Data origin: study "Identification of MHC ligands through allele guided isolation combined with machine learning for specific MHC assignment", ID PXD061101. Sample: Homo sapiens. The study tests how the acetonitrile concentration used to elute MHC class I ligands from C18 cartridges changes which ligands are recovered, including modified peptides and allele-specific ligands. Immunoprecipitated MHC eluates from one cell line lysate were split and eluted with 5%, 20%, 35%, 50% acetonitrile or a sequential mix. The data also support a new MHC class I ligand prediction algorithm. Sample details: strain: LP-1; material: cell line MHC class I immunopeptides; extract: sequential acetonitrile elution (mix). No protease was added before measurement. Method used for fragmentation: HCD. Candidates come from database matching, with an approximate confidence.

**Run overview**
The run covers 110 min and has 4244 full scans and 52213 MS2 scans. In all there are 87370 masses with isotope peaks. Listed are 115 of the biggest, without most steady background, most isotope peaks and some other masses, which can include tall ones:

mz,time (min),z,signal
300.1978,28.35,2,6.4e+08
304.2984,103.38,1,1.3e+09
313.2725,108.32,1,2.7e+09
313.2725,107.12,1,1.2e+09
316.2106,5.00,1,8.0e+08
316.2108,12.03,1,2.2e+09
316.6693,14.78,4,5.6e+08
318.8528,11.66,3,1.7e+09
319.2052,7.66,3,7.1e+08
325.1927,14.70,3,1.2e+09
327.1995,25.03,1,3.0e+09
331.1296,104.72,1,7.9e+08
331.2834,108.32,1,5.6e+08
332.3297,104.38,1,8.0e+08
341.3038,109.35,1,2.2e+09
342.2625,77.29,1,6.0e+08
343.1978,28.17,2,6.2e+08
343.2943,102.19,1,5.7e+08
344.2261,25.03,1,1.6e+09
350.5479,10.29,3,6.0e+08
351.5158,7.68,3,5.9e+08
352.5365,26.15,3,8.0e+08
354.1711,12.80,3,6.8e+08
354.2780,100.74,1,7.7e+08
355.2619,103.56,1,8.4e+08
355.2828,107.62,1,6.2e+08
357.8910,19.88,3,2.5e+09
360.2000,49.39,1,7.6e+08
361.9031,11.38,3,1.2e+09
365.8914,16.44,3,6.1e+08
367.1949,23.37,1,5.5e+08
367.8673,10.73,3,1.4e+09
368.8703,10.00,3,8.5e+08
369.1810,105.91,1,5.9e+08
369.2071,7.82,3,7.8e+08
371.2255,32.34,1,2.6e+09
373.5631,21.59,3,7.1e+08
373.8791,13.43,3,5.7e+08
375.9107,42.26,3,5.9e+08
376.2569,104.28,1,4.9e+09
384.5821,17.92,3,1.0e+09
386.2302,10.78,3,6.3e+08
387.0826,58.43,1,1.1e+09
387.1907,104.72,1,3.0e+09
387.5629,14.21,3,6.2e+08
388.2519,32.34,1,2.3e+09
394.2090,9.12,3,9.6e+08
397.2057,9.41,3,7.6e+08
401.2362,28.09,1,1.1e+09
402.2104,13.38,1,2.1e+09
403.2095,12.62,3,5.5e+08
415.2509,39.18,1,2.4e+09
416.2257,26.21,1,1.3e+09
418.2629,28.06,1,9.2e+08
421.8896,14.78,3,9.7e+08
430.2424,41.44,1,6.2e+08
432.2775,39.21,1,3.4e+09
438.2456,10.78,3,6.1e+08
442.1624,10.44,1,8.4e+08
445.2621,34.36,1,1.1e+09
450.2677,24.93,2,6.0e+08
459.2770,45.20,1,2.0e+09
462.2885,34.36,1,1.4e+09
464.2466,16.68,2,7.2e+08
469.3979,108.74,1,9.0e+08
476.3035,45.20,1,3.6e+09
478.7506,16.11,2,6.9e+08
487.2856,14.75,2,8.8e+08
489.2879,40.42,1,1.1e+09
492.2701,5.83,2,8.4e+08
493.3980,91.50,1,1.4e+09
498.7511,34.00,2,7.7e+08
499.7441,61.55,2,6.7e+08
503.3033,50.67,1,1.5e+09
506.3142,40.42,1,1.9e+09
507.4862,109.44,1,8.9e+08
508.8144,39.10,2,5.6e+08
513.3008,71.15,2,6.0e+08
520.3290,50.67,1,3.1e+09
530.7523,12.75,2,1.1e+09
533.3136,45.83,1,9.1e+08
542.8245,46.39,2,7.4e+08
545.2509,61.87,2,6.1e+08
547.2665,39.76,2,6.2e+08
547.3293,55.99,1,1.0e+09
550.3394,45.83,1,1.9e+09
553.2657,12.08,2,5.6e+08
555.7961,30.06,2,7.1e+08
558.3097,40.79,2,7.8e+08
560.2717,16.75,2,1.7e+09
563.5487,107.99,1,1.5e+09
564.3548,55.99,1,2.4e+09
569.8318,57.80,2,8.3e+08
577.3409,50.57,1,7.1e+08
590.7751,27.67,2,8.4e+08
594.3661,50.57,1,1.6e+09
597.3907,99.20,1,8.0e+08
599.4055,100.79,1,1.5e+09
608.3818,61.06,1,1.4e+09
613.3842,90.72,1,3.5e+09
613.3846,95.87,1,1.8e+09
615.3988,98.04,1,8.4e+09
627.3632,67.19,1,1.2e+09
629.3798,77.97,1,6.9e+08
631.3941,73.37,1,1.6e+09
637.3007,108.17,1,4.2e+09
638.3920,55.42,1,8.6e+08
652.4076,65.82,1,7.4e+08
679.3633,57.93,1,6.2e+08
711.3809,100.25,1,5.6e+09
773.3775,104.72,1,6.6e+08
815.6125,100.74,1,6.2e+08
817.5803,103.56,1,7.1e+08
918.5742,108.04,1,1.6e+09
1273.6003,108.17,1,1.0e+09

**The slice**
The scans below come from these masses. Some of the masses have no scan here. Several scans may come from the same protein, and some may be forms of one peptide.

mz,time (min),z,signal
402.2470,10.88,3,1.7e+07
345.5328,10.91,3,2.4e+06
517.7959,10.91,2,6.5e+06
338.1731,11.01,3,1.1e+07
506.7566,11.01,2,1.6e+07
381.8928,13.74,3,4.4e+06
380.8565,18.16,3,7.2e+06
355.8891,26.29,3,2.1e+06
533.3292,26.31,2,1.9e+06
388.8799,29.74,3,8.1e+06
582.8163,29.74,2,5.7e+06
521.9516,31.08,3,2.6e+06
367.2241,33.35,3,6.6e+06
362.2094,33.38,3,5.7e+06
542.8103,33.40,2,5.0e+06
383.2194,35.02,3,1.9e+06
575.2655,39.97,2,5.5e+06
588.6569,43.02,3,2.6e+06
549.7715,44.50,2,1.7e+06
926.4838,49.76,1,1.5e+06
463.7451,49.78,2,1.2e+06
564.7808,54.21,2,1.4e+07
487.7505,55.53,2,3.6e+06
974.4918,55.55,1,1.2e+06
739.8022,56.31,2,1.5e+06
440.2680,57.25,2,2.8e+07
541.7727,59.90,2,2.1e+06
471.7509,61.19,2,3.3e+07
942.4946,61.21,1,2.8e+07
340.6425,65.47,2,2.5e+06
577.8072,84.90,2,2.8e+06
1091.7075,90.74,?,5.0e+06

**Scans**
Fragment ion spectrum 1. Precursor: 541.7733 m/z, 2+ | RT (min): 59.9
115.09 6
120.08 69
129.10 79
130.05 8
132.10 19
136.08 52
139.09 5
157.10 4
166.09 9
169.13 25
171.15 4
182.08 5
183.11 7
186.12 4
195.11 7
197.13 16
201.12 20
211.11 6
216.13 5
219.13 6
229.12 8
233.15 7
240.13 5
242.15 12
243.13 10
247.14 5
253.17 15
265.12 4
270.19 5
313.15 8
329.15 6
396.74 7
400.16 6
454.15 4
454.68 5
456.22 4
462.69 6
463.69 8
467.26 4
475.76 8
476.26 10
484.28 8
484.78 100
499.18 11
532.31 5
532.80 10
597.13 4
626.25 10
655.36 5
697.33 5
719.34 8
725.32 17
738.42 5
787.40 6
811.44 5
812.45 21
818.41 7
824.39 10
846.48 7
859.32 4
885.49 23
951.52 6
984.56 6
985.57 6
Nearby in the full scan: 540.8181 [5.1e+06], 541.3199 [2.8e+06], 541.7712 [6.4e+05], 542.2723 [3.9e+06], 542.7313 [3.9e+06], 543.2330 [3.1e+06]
Proposed peptides: unidentified

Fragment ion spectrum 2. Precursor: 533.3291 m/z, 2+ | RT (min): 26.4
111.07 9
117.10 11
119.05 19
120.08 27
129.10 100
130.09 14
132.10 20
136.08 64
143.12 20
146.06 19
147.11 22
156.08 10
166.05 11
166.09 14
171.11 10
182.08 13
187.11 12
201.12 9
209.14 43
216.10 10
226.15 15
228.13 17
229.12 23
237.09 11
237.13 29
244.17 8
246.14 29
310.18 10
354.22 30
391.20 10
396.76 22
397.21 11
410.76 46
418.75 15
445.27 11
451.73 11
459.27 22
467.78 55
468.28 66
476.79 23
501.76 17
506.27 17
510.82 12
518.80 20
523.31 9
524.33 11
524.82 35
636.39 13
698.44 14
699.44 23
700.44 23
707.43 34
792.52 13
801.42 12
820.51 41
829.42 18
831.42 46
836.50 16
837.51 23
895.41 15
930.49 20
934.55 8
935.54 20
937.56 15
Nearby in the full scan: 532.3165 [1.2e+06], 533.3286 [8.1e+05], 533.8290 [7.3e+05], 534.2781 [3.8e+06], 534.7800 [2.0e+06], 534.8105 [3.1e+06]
Proposed peptides:
1. KTRHLALNL (0.99)
Source protein: Structural maintenance of chromosomes protein 1A (SMC1A, Q14683)
Interpreted peaks: 132.10 -> y1 | 246.14 -> y2 | 836.50 -> y7 | 418.75 -> y7++ | 937.56 -> y8 | 523.31 -> b4 | 636.39 -> b5 | 707.43 -> b6 | 354.22 -> b6++ | 820.51 -> b7 | 410.76 -> b7++ | 934.55 -> b8 | 467.78 -> b8++ | 228.13 -> y2-H2O | 229.12 -> y2-NH3 | 459.27 -> b8-NH3++ | 792.52 -> a7 | 524.33 -> prec-H2O++ | 524.82 -> prec-NH3++

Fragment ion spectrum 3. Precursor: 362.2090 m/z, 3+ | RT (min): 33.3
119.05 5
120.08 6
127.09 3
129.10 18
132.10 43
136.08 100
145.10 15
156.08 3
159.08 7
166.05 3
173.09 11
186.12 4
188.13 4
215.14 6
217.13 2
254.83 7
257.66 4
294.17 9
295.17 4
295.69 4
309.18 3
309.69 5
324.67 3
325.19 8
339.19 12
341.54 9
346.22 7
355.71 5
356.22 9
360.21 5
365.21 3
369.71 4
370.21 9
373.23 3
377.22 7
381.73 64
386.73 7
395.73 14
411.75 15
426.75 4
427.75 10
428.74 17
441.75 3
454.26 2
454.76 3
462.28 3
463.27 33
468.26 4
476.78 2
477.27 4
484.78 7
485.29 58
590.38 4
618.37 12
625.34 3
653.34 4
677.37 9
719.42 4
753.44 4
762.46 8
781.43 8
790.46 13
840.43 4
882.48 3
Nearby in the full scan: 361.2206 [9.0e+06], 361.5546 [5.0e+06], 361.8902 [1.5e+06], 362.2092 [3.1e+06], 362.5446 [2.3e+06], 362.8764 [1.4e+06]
Proposed peptides:
1. ATKGRYIYL (0.98)
Source protein: Protein Shroom3 (SHROOM3, Q8TF72)
Interpreted peaks: 132.10 -> y1 | 295.17 -> y2 | 173.09 -> b2 | 257.66 -> b5++ | 677.37 -> b6 | 339.19 -> b6++ | 790.46 -> b7 | 395.73 -> b7++ | 477.27 -> b8++ | 386.73 -> b7-H2O++ | 468.26 -> b8-H2O++ | 145.10 -> a2 | 762.46 -> a7 | 136.08 -> imm. Y

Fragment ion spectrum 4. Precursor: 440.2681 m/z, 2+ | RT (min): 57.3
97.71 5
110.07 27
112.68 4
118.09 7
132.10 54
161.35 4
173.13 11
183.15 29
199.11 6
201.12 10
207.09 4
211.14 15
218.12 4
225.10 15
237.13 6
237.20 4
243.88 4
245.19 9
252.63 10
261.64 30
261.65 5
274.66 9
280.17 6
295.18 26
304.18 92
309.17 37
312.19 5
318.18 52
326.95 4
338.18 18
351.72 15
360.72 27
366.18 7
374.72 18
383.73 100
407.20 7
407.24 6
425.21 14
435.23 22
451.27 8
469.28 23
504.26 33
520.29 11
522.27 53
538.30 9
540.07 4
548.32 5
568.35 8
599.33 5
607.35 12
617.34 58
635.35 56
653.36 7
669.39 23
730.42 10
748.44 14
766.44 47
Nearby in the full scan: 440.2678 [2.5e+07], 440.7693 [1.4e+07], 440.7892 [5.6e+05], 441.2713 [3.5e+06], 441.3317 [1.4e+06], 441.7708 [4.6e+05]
Proposed peptides:
1. LPTVHSII (0.95)
Source protein: Eukaryotic translation initiation factor 3 subunit C-like protein (EIF3CL, B5ME19) (or a close relative)
Interpreted peaks: 132.10 -> y1 | 245.19 -> y2 | 469.28 -> y4 | 568.35 -> y5 | 669.39 -> y6 | 766.44 -> y7 | 383.73 -> y7++ | 211.14 -> b2 | 312.19 -> b3 | 548.32 -> b5 | 274.66 -> b5++ | 635.35 -> b6 | 318.18 -> b6++ | 748.44 -> b7 | 374.72 -> b7++ | 451.27 -> y4-H2O | 617.34 -> b6-H2O | 309.17 -> b6-H2O++ | 730.42 -> b7-H2O | 183.15 -> a2 | 607.35 -> a6 | 173.13 -> int(TV-CO) | 199.11 -> int(PT) | 201.12 -> int(TV) | 207.09 -> int(HS-H2O) | 225.10 -> int(HS) | 237.13 -> int(VH) | 338.18 -> int(TVH) | 425.21 -> int(TVHS) | 435.23 -> int(PTVH) | 522.27 -> int(PTVHS) | 110.07 -> imm. H

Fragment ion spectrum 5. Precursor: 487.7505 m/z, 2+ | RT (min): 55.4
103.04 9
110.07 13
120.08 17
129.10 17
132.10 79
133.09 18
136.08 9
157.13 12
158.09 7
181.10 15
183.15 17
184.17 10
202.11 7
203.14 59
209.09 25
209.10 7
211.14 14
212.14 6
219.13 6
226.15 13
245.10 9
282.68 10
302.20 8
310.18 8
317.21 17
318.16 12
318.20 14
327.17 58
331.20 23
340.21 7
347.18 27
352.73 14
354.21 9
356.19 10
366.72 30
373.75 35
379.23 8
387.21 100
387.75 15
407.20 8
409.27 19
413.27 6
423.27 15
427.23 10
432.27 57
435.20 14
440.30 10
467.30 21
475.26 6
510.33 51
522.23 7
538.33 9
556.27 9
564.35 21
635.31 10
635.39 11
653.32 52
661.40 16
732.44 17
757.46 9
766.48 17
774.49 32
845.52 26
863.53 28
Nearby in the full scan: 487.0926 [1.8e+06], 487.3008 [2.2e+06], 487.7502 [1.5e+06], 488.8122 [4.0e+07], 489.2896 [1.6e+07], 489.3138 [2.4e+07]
Proposed peptides:
1. (pyro)-QPIPEAHSL (0.99)
Source protein: Mediator of RNA polymerase II transcription subunit 13-like (MED13L, Q71F56)
Interpreted peaks: 132.10 -> y1 | 219.13 -> y2 | 356.19 -> y3 | 427.23 -> y4 | 556.27 -> y5 | 653.32 -> y6 | 327.17 -> y6++ | 209.09 -> b2 | 635.31 -> y6-H2O | 318.16 -> y6-H2O++ | 181.10 -> a2 | 435.20 -> int(PEAH) | 522.23 -> int(PEAHS) | 110.07 -> imm. H

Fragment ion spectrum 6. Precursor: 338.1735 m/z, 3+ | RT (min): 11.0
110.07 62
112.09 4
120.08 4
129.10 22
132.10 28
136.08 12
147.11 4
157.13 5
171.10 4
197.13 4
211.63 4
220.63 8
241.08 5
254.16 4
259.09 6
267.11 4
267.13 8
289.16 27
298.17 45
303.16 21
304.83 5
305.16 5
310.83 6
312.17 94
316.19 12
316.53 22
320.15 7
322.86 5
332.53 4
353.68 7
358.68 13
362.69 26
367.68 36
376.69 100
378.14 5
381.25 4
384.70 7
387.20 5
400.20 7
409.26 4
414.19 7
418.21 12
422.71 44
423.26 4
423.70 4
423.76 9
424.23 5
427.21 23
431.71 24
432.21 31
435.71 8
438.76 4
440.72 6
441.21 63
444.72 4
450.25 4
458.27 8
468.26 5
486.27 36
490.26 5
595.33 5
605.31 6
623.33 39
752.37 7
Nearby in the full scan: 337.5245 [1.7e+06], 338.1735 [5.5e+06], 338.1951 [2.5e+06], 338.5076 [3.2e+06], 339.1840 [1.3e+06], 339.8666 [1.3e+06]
Proposed peptides:
1. ERTVHEEL (0.95)
Source protein: Dedicator of cytokinesis protein 10 (DOCK10, Q96BY6)
Interpreted peaks: 132.10 -> y1 | 387.20 -> b3 | 486.27 -> b4 | 623.33 -> b5 | 312.17 -> b5++ | 752.37 -> b6 | 376.69 -> b6++ | 441.21 -> b7++ | 468.26 -> b4-H2O | 605.31 -> b5-H2O | 303.16 -> b5-H2O++ | 367.68 -> b6-H2O++ | 432.21 -> b7-H2O++ | 458.27 -> a4 | 595.33 -> a5 | 241.08 -> int(EE-H2O) | 259.09 -> int(EE) | 267.11 -> int(HE) | 110.07 -> imm. H | 112.09 -> imm. R-NH3

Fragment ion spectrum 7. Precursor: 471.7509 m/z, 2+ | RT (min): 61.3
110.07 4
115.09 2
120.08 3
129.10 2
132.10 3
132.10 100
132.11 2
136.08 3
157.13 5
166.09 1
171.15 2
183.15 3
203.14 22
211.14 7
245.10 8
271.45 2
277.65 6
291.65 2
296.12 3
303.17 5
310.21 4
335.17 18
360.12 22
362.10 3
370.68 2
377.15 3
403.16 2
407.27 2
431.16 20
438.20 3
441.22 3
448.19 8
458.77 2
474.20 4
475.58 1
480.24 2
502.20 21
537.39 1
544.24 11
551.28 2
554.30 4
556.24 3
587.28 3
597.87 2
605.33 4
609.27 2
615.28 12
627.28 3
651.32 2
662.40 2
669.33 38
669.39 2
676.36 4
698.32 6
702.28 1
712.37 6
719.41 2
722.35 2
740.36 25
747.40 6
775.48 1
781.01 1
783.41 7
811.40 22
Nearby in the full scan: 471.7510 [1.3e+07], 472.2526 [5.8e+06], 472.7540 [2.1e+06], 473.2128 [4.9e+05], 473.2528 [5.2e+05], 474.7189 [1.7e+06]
Proposed peptides:
1. LPVPM(ox)DAAL (0.95)
Source protein: Ubiquitin carboxyl-terminal hydrolase 5 (USP5, P45974)
Interpreted peaks: 132.10 -> y1 | 203.14 -> y2 | 211.14 -> b2 | 310.21 -> b3 | 407.27 -> b4 | 554.30 -> b5 | 669.33 -> b6 | 740.36 -> b7 | 811.40 -> b8 | 615.28 -> y6-H2O | 605.33 -> b6-CH4SO | 651.32 -> b6-H2O | 676.36 -> b7-CH4SO | 722.35 -> b7-H2O | 747.40 -> b8-CH4SO | 183.15 -> a2 | 712.37 -> a7 | 783.41 -> a8 | 245.10 -> int(PM(ox)) | 360.12 -> int(PM(ox)D) | 431.16 -> int(PM(ox)DA) | 441.22 -> int(PVPM(ox)) | 502.20 -> int(PM(ox)DAA) | 556.24 -> int(PVPM(ox)D) | 627.28 -> int(PVPM(ox)DA)

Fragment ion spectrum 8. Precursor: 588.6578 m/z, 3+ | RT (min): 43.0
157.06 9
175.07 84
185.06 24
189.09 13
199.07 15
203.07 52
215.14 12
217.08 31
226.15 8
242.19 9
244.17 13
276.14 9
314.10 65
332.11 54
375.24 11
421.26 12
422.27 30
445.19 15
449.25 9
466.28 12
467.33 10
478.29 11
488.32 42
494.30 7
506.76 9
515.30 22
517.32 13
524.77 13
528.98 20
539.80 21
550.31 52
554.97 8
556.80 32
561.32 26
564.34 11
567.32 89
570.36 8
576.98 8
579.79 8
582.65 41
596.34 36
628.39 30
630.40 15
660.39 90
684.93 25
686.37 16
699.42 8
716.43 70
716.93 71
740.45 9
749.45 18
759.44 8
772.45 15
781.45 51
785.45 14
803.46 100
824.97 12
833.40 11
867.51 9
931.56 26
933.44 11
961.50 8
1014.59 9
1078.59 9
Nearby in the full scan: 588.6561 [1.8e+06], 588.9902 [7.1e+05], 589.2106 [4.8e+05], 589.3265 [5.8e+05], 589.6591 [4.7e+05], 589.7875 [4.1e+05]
Proposed peptides:
1. DSEIKIM(ox)KSEVLRVT (0.99)
Source protein: 26S proteasome regulatory subunit 6A (PSMC3, P17980)
Interpreted peaks: 375.24 -> y3 | 488.32 -> y4 | 716.43 -> y6 | 803.46 -> y7 | 931.56 -> y8 | 466.28 -> y8++ | 1078.59 -> y9 | 539.80 -> y9++ | 596.34 -> y10++ | 660.39 -> y11++ | 716.93 -> y12++ | 478.29 -> y12+++ | 781.45 -> y13++ | 824.97 -> y14++ | 550.31 -> y14+++ | 203.07 -> b2 | 332.11 -> b3 | 445.19 -> b4 | 686.37 -> b6 | 833.40 -> b7 | 961.50 -> b8 | 524.77 -> b9++ | 570.36 -> y5-NH3 | 785.45 -> y7-H2O | 1014.59 -> y9-CH4SO | 564.34 -> y10-CH4SO++ | 628.39 -> y11-CH4SO++ | 684.93 -> y12-CH4SO++ | 749.45 -> y13-CH4SO++ | 772.45 -> y13-H2O++ | 185.06 -> b2-H2O | 314.10 -> b3-H2O | 175.07 -> a2 | 567.32 -> prec-CH4SO+++ | 582.65 -> prec-H2O+++ | 189.09 -> int(SE-CO) | 199.07 -> int(SE-H2O) | 217.08 -> int(SE) | 242.19 -> int(IK) | 276.14 -> int(M(ox)K) | 517.32 -> int(KIM(ox)K)

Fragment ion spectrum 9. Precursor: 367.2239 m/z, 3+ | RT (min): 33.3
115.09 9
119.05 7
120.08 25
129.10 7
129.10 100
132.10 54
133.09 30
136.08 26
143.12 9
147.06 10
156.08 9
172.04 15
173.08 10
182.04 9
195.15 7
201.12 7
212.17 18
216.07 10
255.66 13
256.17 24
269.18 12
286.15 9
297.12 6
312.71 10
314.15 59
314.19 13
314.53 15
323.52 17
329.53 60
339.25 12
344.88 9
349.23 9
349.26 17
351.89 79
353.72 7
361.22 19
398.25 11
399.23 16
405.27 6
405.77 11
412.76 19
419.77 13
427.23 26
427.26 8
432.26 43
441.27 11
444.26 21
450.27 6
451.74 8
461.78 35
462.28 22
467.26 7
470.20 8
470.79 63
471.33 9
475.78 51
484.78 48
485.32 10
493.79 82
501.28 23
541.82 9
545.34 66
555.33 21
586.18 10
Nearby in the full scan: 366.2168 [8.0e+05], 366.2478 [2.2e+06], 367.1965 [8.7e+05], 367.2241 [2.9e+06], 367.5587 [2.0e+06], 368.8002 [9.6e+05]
Proposed peptides: none found

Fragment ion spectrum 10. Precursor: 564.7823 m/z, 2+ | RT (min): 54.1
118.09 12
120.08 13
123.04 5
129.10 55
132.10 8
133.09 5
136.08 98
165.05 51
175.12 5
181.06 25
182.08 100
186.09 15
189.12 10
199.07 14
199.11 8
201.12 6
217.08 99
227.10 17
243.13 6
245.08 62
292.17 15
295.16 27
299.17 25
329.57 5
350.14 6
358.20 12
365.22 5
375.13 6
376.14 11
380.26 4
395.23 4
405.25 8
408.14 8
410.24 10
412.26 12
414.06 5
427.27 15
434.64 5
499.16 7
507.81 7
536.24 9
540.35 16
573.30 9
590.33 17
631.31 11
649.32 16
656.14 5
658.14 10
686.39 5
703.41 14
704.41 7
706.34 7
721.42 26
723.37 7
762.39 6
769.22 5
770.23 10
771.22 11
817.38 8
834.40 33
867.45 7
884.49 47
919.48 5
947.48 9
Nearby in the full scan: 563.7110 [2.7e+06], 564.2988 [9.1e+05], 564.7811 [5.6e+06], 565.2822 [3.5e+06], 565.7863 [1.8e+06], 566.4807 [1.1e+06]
Proposed peptides:
1. DEYKIGQLY (0.99)
Source protein: Cytoplasmic phosphatidylinositol transfer protein 1 (PITPNC1, Q9UKF7)
Interpreted peaks: 182.08 -> y1 | 295.16 -> y2 | 721.42 -> y6 | 884.49 -> y7 | 245.08 -> b2 | 408.14 -> b3 | 536.24 -> b4 | 649.32 -> b5 | 706.34 -> b6 | 834.40 -> b7 | 947.48 -> b8 | 867.45 -> y7-NH3 | 631.31 -> b5-H2O | 817.38 -> b7-NH3 | 217.08 -> a2 | 919.48 -> a8 | 186.09 -> int(GQ) | 292.17 -> int(YK) | 299.17 -> int(IGQ) | 405.25 -> int(YKI) | 412.26 -> int(IGQL) | 427.27 -> int(KIGQ) | 136.08 -> imm. Y

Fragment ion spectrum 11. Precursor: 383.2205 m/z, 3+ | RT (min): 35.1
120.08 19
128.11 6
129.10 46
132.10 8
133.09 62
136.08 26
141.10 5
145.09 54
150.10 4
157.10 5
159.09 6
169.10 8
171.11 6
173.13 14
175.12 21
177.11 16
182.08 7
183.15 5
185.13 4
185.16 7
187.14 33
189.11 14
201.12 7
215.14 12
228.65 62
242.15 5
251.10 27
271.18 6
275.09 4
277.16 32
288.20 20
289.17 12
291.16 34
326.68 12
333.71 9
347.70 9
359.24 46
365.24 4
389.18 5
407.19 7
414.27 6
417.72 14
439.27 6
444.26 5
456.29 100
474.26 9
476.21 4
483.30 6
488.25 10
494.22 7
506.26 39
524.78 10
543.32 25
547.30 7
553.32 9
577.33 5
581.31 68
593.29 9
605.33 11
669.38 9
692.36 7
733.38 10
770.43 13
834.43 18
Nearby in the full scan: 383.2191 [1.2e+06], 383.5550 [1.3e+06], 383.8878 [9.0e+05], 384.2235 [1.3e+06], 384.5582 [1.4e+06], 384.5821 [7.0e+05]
Proposed peptides:
1. DYKVVSPALR (0.99)
Source protein: Importin subunit alpha-5 (KPNA1, P52294) (or a close relative)
Interpreted peaks: 175.12 -> y1 | 288.20 -> y2 | 359.24 -> y3 | 456.29 -> y4 | 228.65 -> y4++ | 543.32 -> y5 | 407.19 -> b3 | 506.26 -> b4 | 605.33 -> b5 | 692.36 -> b6 | 271.18 -> y2-NH3 | 439.27 -> y4-NH3 | 389.18 -> b3-H2O | 488.25 -> b4-H2O | 251.10 -> a2 | 577.33 -> a5 | 414.27 -> int(KVVS) | 136.08 -> imm. Y

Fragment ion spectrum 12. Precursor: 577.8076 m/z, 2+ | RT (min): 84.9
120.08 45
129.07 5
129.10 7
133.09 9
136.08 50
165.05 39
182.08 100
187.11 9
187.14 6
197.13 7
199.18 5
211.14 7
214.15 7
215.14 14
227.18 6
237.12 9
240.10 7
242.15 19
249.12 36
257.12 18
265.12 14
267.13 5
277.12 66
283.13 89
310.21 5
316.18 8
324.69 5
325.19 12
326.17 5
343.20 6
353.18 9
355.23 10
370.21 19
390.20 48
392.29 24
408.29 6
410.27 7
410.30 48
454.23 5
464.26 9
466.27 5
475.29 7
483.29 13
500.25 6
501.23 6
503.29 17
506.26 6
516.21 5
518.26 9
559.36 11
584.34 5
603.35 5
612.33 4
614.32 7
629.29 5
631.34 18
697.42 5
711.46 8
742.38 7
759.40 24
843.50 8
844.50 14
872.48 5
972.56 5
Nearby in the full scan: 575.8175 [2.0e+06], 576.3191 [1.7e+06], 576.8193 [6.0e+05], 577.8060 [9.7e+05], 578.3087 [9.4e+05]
Proposed peptides:
1. FELLQQITY (0.99)
Source protein: Acidic leucine-rich nuclear phosphoprotein 32 family member E (ANP32E, Q9BTT0)
Interpreted peaks: 182.08 -> y1 | 283.13 -> y2 | 277.12 -> b2 | 390.20 -> b3 | 503.29 -> b4 | 631.34 -> b5 | 759.40 -> b6 | 872.48 -> b7 | 265.12 -> y2-H2O | 506.26 -> y4-H2O | 614.32 -> b5-NH3 | 742.38 -> b6-NH3 | 249.12 -> a2 | 475.29 -> a4 | 603.35 -> a5 | 187.14 -> int(IT-CO) | 197.13 -> int(IT-H2O) | 199.18 -> int(LL-CO) | 214.15 -> int(LQ-CO) | 215.14 -> int(IT) | 227.18 -> int(LL) | 242.15 -> int(LQ) | 257.12 -> int(QQ) | 325.19 -> int(QIT-H2O) | 343.20 -> int(QIT) | 355.23 -> int(LLQ) | 370.21 -> int(LQQ) | 483.29 -> int(LLQQ) | 120.08 -> imm. F | 136.08 -> imm. Y

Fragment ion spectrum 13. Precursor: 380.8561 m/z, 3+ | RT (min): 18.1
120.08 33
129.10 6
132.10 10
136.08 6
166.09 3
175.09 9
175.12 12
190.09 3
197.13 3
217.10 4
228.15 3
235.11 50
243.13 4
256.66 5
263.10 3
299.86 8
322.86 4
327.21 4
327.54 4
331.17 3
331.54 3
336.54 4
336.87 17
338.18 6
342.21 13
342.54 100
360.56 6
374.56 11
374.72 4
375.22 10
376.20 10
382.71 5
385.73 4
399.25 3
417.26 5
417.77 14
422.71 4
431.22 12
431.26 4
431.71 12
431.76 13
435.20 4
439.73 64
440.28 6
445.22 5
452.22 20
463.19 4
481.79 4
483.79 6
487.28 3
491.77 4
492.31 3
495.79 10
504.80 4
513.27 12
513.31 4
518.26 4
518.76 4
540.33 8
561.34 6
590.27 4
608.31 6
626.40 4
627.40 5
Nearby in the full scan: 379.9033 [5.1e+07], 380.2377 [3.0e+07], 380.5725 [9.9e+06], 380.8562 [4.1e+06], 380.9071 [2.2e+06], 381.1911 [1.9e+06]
Proposed peptides:
1. DFNRGVNYR (0.99)
Source protein: Deoxyhypusine synthase (DHPS, P49366)
Interpreted peaks: 175.12 -> y1 | 338.18 -> y2 | 452.22 -> y3 | 608.31 -> y5 | 382.71 -> y6++ | 439.73 -> y7++ | 513.27 -> y8++ | 263.10 -> b2 | 590.27 -> b5 | 435.20 -> y3-NH3 | 431.22 -> y7-NH3++ | 235.11 -> a2 | 120.08 -> imm. F | 136.08 -> imm. Y

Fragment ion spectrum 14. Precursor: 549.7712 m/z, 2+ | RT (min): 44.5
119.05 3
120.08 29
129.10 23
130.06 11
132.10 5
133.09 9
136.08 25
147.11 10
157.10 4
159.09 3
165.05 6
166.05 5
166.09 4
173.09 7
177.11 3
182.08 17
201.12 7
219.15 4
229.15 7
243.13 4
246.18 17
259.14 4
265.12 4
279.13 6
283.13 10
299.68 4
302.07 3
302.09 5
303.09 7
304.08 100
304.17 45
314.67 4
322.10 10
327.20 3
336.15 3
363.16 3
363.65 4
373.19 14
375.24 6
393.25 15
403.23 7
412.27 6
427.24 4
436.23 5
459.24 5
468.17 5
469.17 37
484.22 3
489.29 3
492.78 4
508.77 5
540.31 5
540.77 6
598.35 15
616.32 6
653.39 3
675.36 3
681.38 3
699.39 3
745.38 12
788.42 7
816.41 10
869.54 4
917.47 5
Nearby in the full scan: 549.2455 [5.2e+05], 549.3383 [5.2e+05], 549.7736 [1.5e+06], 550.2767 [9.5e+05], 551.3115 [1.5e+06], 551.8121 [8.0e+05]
Proposed peptides:
1. RIAAWM(ox)ATY (0.99)
Source protein: Bcl-2-like protein 1 (BCL2L1, Q07817)
Interpreted peaks: 182.08 -> y1 | 283.13 -> y2 | 412.27 -> b4 | 598.35 -> b5 | 299.68 -> b5++ | 745.38 -> b6 | 373.19 -> b6++ | 816.41 -> b7 | 917.47 -> b8 | 459.24 -> b8++ | 265.12 -> y2-H2O | 336.15 -> y3-H2O | 681.38 -> b6-CH4SO | 788.42 -> a7 | 540.77 -> prec-H2O++ | 136.08 -> imm. Y | 159.09 -> imm. W

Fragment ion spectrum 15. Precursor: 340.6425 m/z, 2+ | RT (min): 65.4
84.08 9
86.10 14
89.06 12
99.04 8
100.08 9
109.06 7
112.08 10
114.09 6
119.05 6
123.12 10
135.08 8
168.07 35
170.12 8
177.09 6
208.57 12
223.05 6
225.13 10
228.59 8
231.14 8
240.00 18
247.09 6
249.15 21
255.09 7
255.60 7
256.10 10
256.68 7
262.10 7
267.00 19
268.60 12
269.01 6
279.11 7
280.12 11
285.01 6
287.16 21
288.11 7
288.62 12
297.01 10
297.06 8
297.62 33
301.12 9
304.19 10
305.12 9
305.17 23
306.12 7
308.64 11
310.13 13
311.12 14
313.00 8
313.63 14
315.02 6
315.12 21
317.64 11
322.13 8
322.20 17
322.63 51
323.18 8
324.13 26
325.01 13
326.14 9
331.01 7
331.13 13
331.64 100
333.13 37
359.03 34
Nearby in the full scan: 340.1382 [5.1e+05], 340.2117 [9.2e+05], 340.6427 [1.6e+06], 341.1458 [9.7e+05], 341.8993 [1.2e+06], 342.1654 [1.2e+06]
Proposed peptides: not identified

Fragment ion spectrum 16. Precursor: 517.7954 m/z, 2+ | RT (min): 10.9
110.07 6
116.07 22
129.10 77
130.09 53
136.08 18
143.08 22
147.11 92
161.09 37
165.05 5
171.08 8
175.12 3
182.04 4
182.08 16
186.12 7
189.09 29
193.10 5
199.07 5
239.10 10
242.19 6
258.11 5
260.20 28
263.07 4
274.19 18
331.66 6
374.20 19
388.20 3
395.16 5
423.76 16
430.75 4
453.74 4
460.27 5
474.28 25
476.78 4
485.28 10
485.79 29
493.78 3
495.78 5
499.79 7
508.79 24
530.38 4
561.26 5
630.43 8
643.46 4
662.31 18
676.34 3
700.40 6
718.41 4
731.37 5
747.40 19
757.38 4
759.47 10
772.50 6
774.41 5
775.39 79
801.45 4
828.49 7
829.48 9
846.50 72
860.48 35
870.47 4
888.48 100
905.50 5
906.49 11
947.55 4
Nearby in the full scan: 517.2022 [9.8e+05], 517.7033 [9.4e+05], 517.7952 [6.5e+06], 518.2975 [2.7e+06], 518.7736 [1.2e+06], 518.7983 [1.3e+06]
Proposed peptides:
1. STSERTLLK (0.99)
Source protein: Enhancer of mRNA-decapping protein 4 (EDC4, Q6P2E9)
Interpreted peaks: 147.11 -> y1 | 260.20 -> y2 | 630.43 -> y5 | 759.47 -> y6 | 846.50 -> y7 | 423.76 -> y7++ | 947.55 -> y8 | 474.28 -> y8++ | 189.09 -> b2 | 561.26 -> b5 | 662.31 -> b6 | 331.66 -> b6++ | 775.39 -> b7 | 388.20 -> b7++ | 888.48 -> b8 | 129.10 -> y1-H2O | 130.09 -> y1-NH3 | 242.19 -> y2-H2O | 828.49 -> y7-H2O | 829.48 -> y7-NH3 | 171.08 -> b2-H2O | 258.11 -> b3-H2O | 757.38 -> b7-H2O | 870.47 -> b8-H2O | 161.09 -> a2 | 747.40 -> a7 | 860.48 -> a8 | 508.79 -> prec-H2O++

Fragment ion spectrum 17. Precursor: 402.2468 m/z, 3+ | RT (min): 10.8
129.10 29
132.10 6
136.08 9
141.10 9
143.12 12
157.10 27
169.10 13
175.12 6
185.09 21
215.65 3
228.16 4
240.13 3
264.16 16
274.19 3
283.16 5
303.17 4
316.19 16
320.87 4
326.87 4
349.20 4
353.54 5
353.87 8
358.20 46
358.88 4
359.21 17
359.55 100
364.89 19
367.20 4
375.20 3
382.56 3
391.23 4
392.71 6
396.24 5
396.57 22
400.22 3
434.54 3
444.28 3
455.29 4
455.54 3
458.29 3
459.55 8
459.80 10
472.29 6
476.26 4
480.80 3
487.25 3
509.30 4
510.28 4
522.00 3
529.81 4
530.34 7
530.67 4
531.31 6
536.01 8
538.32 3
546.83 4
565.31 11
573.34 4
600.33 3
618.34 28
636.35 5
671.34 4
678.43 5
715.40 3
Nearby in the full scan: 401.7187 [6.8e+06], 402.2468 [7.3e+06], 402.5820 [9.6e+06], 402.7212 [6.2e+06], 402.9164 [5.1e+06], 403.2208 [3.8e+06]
Proposed peptides:
1. RVRDYLVRK (0.75)
Source protein: GTP-binding protein 1 (GTPBP1, O00178), if the peptide is right
Interpreted peaks: 678.43 -> y5 | 264.16 -> b4++ | 529.81 -> b8++ | 129.10 -> y1-H2O | 509.30 -> b4-H2O | 510.28 -> b4-NH3 | 396.24 -> prec-H2O+++ | 396.57 -> prec-NH3+++ | 136.08 -> imm. Y

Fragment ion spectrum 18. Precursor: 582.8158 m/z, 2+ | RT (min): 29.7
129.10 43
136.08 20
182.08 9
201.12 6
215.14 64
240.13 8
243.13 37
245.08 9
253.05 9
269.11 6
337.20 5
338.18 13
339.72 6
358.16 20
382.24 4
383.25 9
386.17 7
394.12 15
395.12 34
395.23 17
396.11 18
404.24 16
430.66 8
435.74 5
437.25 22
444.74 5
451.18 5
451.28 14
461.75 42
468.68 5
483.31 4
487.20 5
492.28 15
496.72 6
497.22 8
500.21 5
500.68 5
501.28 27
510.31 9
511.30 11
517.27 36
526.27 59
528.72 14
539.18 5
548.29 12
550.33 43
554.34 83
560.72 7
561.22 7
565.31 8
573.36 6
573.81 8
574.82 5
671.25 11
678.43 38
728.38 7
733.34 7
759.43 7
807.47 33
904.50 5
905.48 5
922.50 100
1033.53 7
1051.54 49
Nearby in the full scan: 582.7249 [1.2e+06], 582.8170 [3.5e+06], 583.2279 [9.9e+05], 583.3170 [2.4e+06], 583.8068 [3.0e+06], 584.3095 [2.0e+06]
Proposed peptides:
1. IEDEKLVRY (0.99)
Source protein: Branched-chain alpha-ketoacid dehydrogenase kinase (BCKDK, O14874)
Interpreted peaks: 182.08 -> y1 | 338.18 -> y2 | 437.25 -> y3 | 550.33 -> y4 | 678.43 -> y5 | 339.72 -> y5++ | 807.47 -> y6 | 404.24 -> y6++ | 922.50 -> y7 | 461.75 -> y7++ | 1051.54 -> y8 | 526.27 -> y8++ | 243.13 -> b2 | 358.16 -> b3 | 487.20 -> b4 | 728.38 -> b6 | 492.28 -> b8++ | 395.23 -> y6-H2O++ | 904.50 -> y7-H2O | 905.48 -> y7-NH3 | 1033.53 -> y8-H2O | 517.27 -> y8-H2O++ | 215.14 -> a2 | 573.81 -> prec-H2O++ | 245.08 -> int(ED) | 136.08 -> imm. Y

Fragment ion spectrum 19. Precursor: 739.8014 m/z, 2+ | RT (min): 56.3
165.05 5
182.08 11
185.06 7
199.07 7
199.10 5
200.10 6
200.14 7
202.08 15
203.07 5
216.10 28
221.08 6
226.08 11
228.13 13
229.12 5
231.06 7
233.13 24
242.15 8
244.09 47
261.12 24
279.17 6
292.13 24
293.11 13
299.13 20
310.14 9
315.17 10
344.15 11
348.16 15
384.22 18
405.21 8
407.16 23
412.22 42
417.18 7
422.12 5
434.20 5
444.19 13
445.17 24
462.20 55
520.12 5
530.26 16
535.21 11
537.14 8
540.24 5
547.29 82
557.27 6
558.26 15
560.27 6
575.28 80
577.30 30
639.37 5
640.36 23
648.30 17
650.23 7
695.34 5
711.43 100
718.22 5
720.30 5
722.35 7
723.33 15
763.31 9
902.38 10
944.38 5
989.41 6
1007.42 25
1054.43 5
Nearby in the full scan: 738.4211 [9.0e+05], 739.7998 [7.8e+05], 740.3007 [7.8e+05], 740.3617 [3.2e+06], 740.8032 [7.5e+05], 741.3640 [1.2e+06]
Proposed peptides: not identified

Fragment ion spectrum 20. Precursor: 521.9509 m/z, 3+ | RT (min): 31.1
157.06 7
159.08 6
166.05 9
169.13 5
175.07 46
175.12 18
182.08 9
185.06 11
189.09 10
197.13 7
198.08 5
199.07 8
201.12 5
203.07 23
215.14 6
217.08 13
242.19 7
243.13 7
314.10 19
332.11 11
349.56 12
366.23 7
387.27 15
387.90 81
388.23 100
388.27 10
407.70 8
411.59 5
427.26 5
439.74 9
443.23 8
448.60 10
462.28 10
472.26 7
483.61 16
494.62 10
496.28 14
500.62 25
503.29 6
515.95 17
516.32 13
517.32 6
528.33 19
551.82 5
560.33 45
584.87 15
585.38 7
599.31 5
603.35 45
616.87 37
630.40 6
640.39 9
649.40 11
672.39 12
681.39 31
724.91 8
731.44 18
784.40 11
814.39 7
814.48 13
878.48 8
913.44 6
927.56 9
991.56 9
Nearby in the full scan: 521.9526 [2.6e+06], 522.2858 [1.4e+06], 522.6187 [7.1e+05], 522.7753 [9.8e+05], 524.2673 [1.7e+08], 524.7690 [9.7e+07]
Against scan 8, this peptide measures about 200.12 Da lighter. Recurring here: that scan's b2 and b3. Moved by the same mass, divided by the ion's charge: that scan's y3 to 175.12 (y1 here), y7 to 603.35 (y5 here), y8 to 731.44 (y6 here), y8++ to 366.23 (y6++ here), y9 to 878.48 (y7 here).
Proposed peptides:
1. DSEIKIM(ox)KSEVLR (0.99)
Source protein: 26S proteasome regulatory subunit 6A (PSMC3, P17980)
Interpreted peaks: 175.12 -> y1 | 387.27 -> y3 | 603.35 -> y5 | 731.44 -> y6 | 366.23 -> y6++ | 878.48 -> y7 | 439.74 -> y7++ | 991.56 -> y8 | 496.28 -> y8++ | 560.33 -> y9++ | 616.87 -> y10++ | 411.59 -> y10+++ | 681.39 -> y11++ | 724.91 -> y12++ | 483.61 -> y12+++ | 203.07 -> b2 | 332.11 -> b3 | 814.48 -> y7-CH4SO | 927.56 -> y8-CH4SO | 528.33 -> y9-CH4SO++ | 551.82 -> y9-NH3++ | 584.87 -> y10-CH4SO++ | 649.40 -> y11-CH4SO++ | 672.39 -> y11-H2O++ | 185.06 -> b2-H2O | 314.10 -> b3-H2O | 175.07 -> a2 | 500.62 -> prec-CH4SO+++ | 515.95 -> prec-H2O+++ | 189.09 -> int(SE-CO) | 199.07 -> int(SE-H2O) | 215.14 -> int(EI-CO) | 217.08 -> int(SE) | 242.19 -> int(IK) | 243.13 -> int(EI) | 517.32 -> int(KIM(ox)K)

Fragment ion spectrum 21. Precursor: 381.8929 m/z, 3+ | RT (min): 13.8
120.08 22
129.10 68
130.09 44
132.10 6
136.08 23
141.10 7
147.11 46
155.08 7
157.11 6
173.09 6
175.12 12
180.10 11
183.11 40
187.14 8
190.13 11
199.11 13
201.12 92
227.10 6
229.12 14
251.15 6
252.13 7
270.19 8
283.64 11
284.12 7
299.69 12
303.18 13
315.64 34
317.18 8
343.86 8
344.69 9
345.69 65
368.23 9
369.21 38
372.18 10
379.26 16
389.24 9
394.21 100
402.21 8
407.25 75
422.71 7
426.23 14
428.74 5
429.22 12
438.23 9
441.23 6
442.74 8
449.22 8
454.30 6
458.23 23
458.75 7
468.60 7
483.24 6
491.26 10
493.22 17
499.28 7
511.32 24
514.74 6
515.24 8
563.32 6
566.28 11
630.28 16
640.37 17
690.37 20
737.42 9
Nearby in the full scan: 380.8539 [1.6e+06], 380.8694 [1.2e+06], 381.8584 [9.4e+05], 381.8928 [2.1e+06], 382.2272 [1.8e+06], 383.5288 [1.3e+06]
Proposed peptides:
1. RIHPEGPPLK (0.99)
Source protein: Telomere length regulation protein TEL2 homolog (TELO2, Q9Y4R8)
Interpreted peaks: 147.11 -> y1 | 454.30 -> y4 | 511.32 -> y5 | 640.37 -> y6 | 737.42 -> y7 | 369.21 -> y7++ | 270.19 -> b2 | 407.25 -> b3 | 317.18 -> b5++ | 690.37 -> b6 | 345.69 -> b6++ | 394.21 -> b7++ | 442.74 -> b8++ | 499.28 -> b9++ | 129.10 -> y1-H2O | 130.09 -> y1-NH3 | 389.24 -> b3-H2O | 379.26 -> a3 | 155.08 -> int(GP) | 199.11 -> int(PE-CO) | 227.10 -> int(PE) | 251.15 -> int(IH) | 252.13 -> int(GPP) | 284.12 -> int(PEG)

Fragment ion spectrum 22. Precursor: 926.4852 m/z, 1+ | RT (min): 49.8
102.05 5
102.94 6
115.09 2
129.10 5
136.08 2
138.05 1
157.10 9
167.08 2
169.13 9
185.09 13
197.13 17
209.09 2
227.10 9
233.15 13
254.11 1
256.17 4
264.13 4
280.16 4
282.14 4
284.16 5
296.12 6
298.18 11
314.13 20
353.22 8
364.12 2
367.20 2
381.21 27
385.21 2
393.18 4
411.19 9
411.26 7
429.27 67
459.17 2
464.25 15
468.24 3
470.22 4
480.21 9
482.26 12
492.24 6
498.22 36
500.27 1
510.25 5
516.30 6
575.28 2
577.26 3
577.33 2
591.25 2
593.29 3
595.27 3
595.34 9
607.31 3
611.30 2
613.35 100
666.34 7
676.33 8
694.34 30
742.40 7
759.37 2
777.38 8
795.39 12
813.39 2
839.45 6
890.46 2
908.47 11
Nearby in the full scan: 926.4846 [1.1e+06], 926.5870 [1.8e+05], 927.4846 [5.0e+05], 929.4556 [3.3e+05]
Proposed peptides:
1. SPEPSPVTL (0.99)
Source protein: Bromodomain adjacent to zinc finger domain protein 1A (BAZ1A, Q9NRL2)
Interpreted peaks: 233.15 -> y2 | 429.27 -> y4 | 516.30 -> y5 | 613.35 -> y6 | 742.40 -> y7 | 839.45 -> y8 | 185.09 -> b2 | 314.13 -> b3 | 411.19 -> b4 | 498.22 -> b5 | 595.27 -> b6 | 694.34 -> b7 | 795.39 -> b8 | 411.26 -> y4-H2O | 595.34 -> y6-H2O | 393.18 -> b4-H2O | 480.21 -> b5-H2O | 577.26 -> b6-H2O | 676.33 -> b7-H2O | 777.38 -> b8-H2O | 157.10 -> a2 | 470.22 -> a5 | 666.34 -> a7 | 908.47 -> prec-H2O | 169.13 -> int(PV-CO) | 197.13 -> int(PV) | 209.09 -> int(PE-H2O) | 227.10 -> int(PE) | 264.13 -> int(PSP-H2O) | 280.16 -> int(PVT-H2O) | 282.14 -> int(PSP) | 284.16 -> int(SPV) | 298.18 -> int(PVT) | 381.21 -> int(PSPV) | 385.21 -> int(SPVT) | 482.26 -> int(PSPVT) | 607.31 -> int(PEPSPV) | 102.05 -> imm. E

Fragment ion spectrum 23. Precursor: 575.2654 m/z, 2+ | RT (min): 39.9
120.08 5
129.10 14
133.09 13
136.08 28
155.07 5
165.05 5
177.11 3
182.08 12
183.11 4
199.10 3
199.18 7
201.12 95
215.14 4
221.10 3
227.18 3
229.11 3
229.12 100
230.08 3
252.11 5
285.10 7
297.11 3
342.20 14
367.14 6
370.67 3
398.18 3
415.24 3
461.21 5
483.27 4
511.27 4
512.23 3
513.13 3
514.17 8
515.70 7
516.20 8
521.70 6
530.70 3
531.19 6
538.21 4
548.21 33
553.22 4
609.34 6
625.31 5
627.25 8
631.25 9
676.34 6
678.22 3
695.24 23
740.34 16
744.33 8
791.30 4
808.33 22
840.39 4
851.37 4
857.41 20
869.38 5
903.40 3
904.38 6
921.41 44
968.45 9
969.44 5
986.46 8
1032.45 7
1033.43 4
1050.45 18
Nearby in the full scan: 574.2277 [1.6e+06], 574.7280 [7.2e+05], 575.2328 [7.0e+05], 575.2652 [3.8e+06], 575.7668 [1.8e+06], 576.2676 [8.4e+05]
Proposed peptides:
1. VELLM(ox)HNDY (0.99)
Source protein: Importin subunit alpha-5 (KPNA1, P52294) (or a close relative)
Interpreted peaks: 182.08 -> y1 | 297.11 -> y2 | 548.21 -> y4 | 695.24 -> y5 | 808.33 -> y6 | 921.41 -> y7 | 461.21 -> y7++ | 1050.45 -> y8 | 229.12 -> b2 | 342.20 -> b3 | 968.45 -> b8 | 631.25 -> y5-CH4SO | 678.22 -> y5-NH3 | 744.33 -> y6-CH4SO | 791.30 -> y6-NH3 | 857.41 -> y7-CH4SO | 903.40 -> y7-H2O | 986.46 -> y8-CH4SO | 1032.45 -> y8-H2O | 1033.43 -> y8-NH3 | 201.12 -> a2 | 199.18 -> int(LL-CO) | 227.18 -> int(LL) | 230.08 -> int(ND) | 252.11 -> int(HN) | 285.10 -> int(M(ox)H) | 367.14 -> int(HND) | 398.18 -> int(LM(ox)H) | 511.27 -> int(LLM(ox)H) | 512.23 -> int(LM(ox)HN) | 514.17 -> int(M(ox)HND) | 136.08 -> imm. Y

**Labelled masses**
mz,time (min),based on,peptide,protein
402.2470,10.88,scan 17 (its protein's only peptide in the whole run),RVRDYLVRK (uncertain),"GTPBP1, if the peptide is right (rests on one peptide)"
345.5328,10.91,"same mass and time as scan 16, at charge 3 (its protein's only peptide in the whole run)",STSERTLLK,EDC4 (rests on one peptide)
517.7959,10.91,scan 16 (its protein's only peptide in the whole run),STSERTLLK,EDC4 (rests on one peptide)
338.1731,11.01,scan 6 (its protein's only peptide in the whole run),ERTVHEEL,DOCK10 (rests on one peptide)
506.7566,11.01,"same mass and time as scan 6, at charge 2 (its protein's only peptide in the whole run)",ERTVHEEL,DOCK10 (rests on one peptide)
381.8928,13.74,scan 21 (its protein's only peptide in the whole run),RIHPEGPPLK,TELO2 (rests on one peptide)
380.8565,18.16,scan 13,DFNRGVNYR,DHPS
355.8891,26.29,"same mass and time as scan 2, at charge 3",KTRHLALNL,SMC1A
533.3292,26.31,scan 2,KTRHLALNL,SMC1A
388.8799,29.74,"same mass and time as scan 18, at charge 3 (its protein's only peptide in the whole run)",IEDEKLVRY,BCKDK (rests on one peptide)
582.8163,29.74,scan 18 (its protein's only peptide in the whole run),IEDEKLVRY,BCKDK (rests on one peptide)
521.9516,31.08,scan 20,DSEIKIM(ox)KSEVLR,PSMC3
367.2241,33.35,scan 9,unassigned,-
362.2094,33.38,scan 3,ATKGRYIYL,SHROOM3
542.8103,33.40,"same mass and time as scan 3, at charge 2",ATKGRYIYL,SHROOM3
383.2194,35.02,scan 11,DYKVVSPALR,KPNA1 (or a close relative)
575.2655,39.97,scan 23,VELLM(ox)HNDY,KPNA1 (or a close relative)
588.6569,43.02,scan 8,DSEIKIM(ox)KSEVLRVT,PSMC3
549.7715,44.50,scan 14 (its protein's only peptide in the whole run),RIAAWM(ox)ATY,BCL2L1 (rests on one peptide)
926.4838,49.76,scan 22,SPEPSPVTL,BAZ1A
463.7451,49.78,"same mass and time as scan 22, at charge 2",SPEPSPVTL,BAZ1A
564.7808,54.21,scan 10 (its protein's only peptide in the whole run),DEYKIGQLY,PITPNC1 (rests on one peptide)
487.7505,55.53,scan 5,(pyro)-QPIPEAHSL,MED13L
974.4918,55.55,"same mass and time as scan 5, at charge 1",(pyro)-QPIPEAHSL,MED13L
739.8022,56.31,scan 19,unassigned,-
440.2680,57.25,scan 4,LPTVHSII,EIF3CL (or a close relative)
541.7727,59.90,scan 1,unassigned,-
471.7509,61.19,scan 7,LPVPM(ox)DAAL,USP5
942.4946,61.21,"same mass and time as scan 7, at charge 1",LPVPM(ox)DAAL,USP5
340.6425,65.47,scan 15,unassigned,-
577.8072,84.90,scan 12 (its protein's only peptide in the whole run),FELLQQITY,ANP32E (rests on one peptide)
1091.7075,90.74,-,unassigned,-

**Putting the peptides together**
- Scans 8 and 20: 2 peptides of 26S proteasome regulatory subunit 6A (PSMC3, P17980). These scans cover residues 49-63 of its 439 residues.
- Scans 11 and 23: 2 peptides of Importin subunit alpha-5 (KPNA1, P52294). These scans cover residues 302-318 of its 538 residues. Each could also come from a close relative.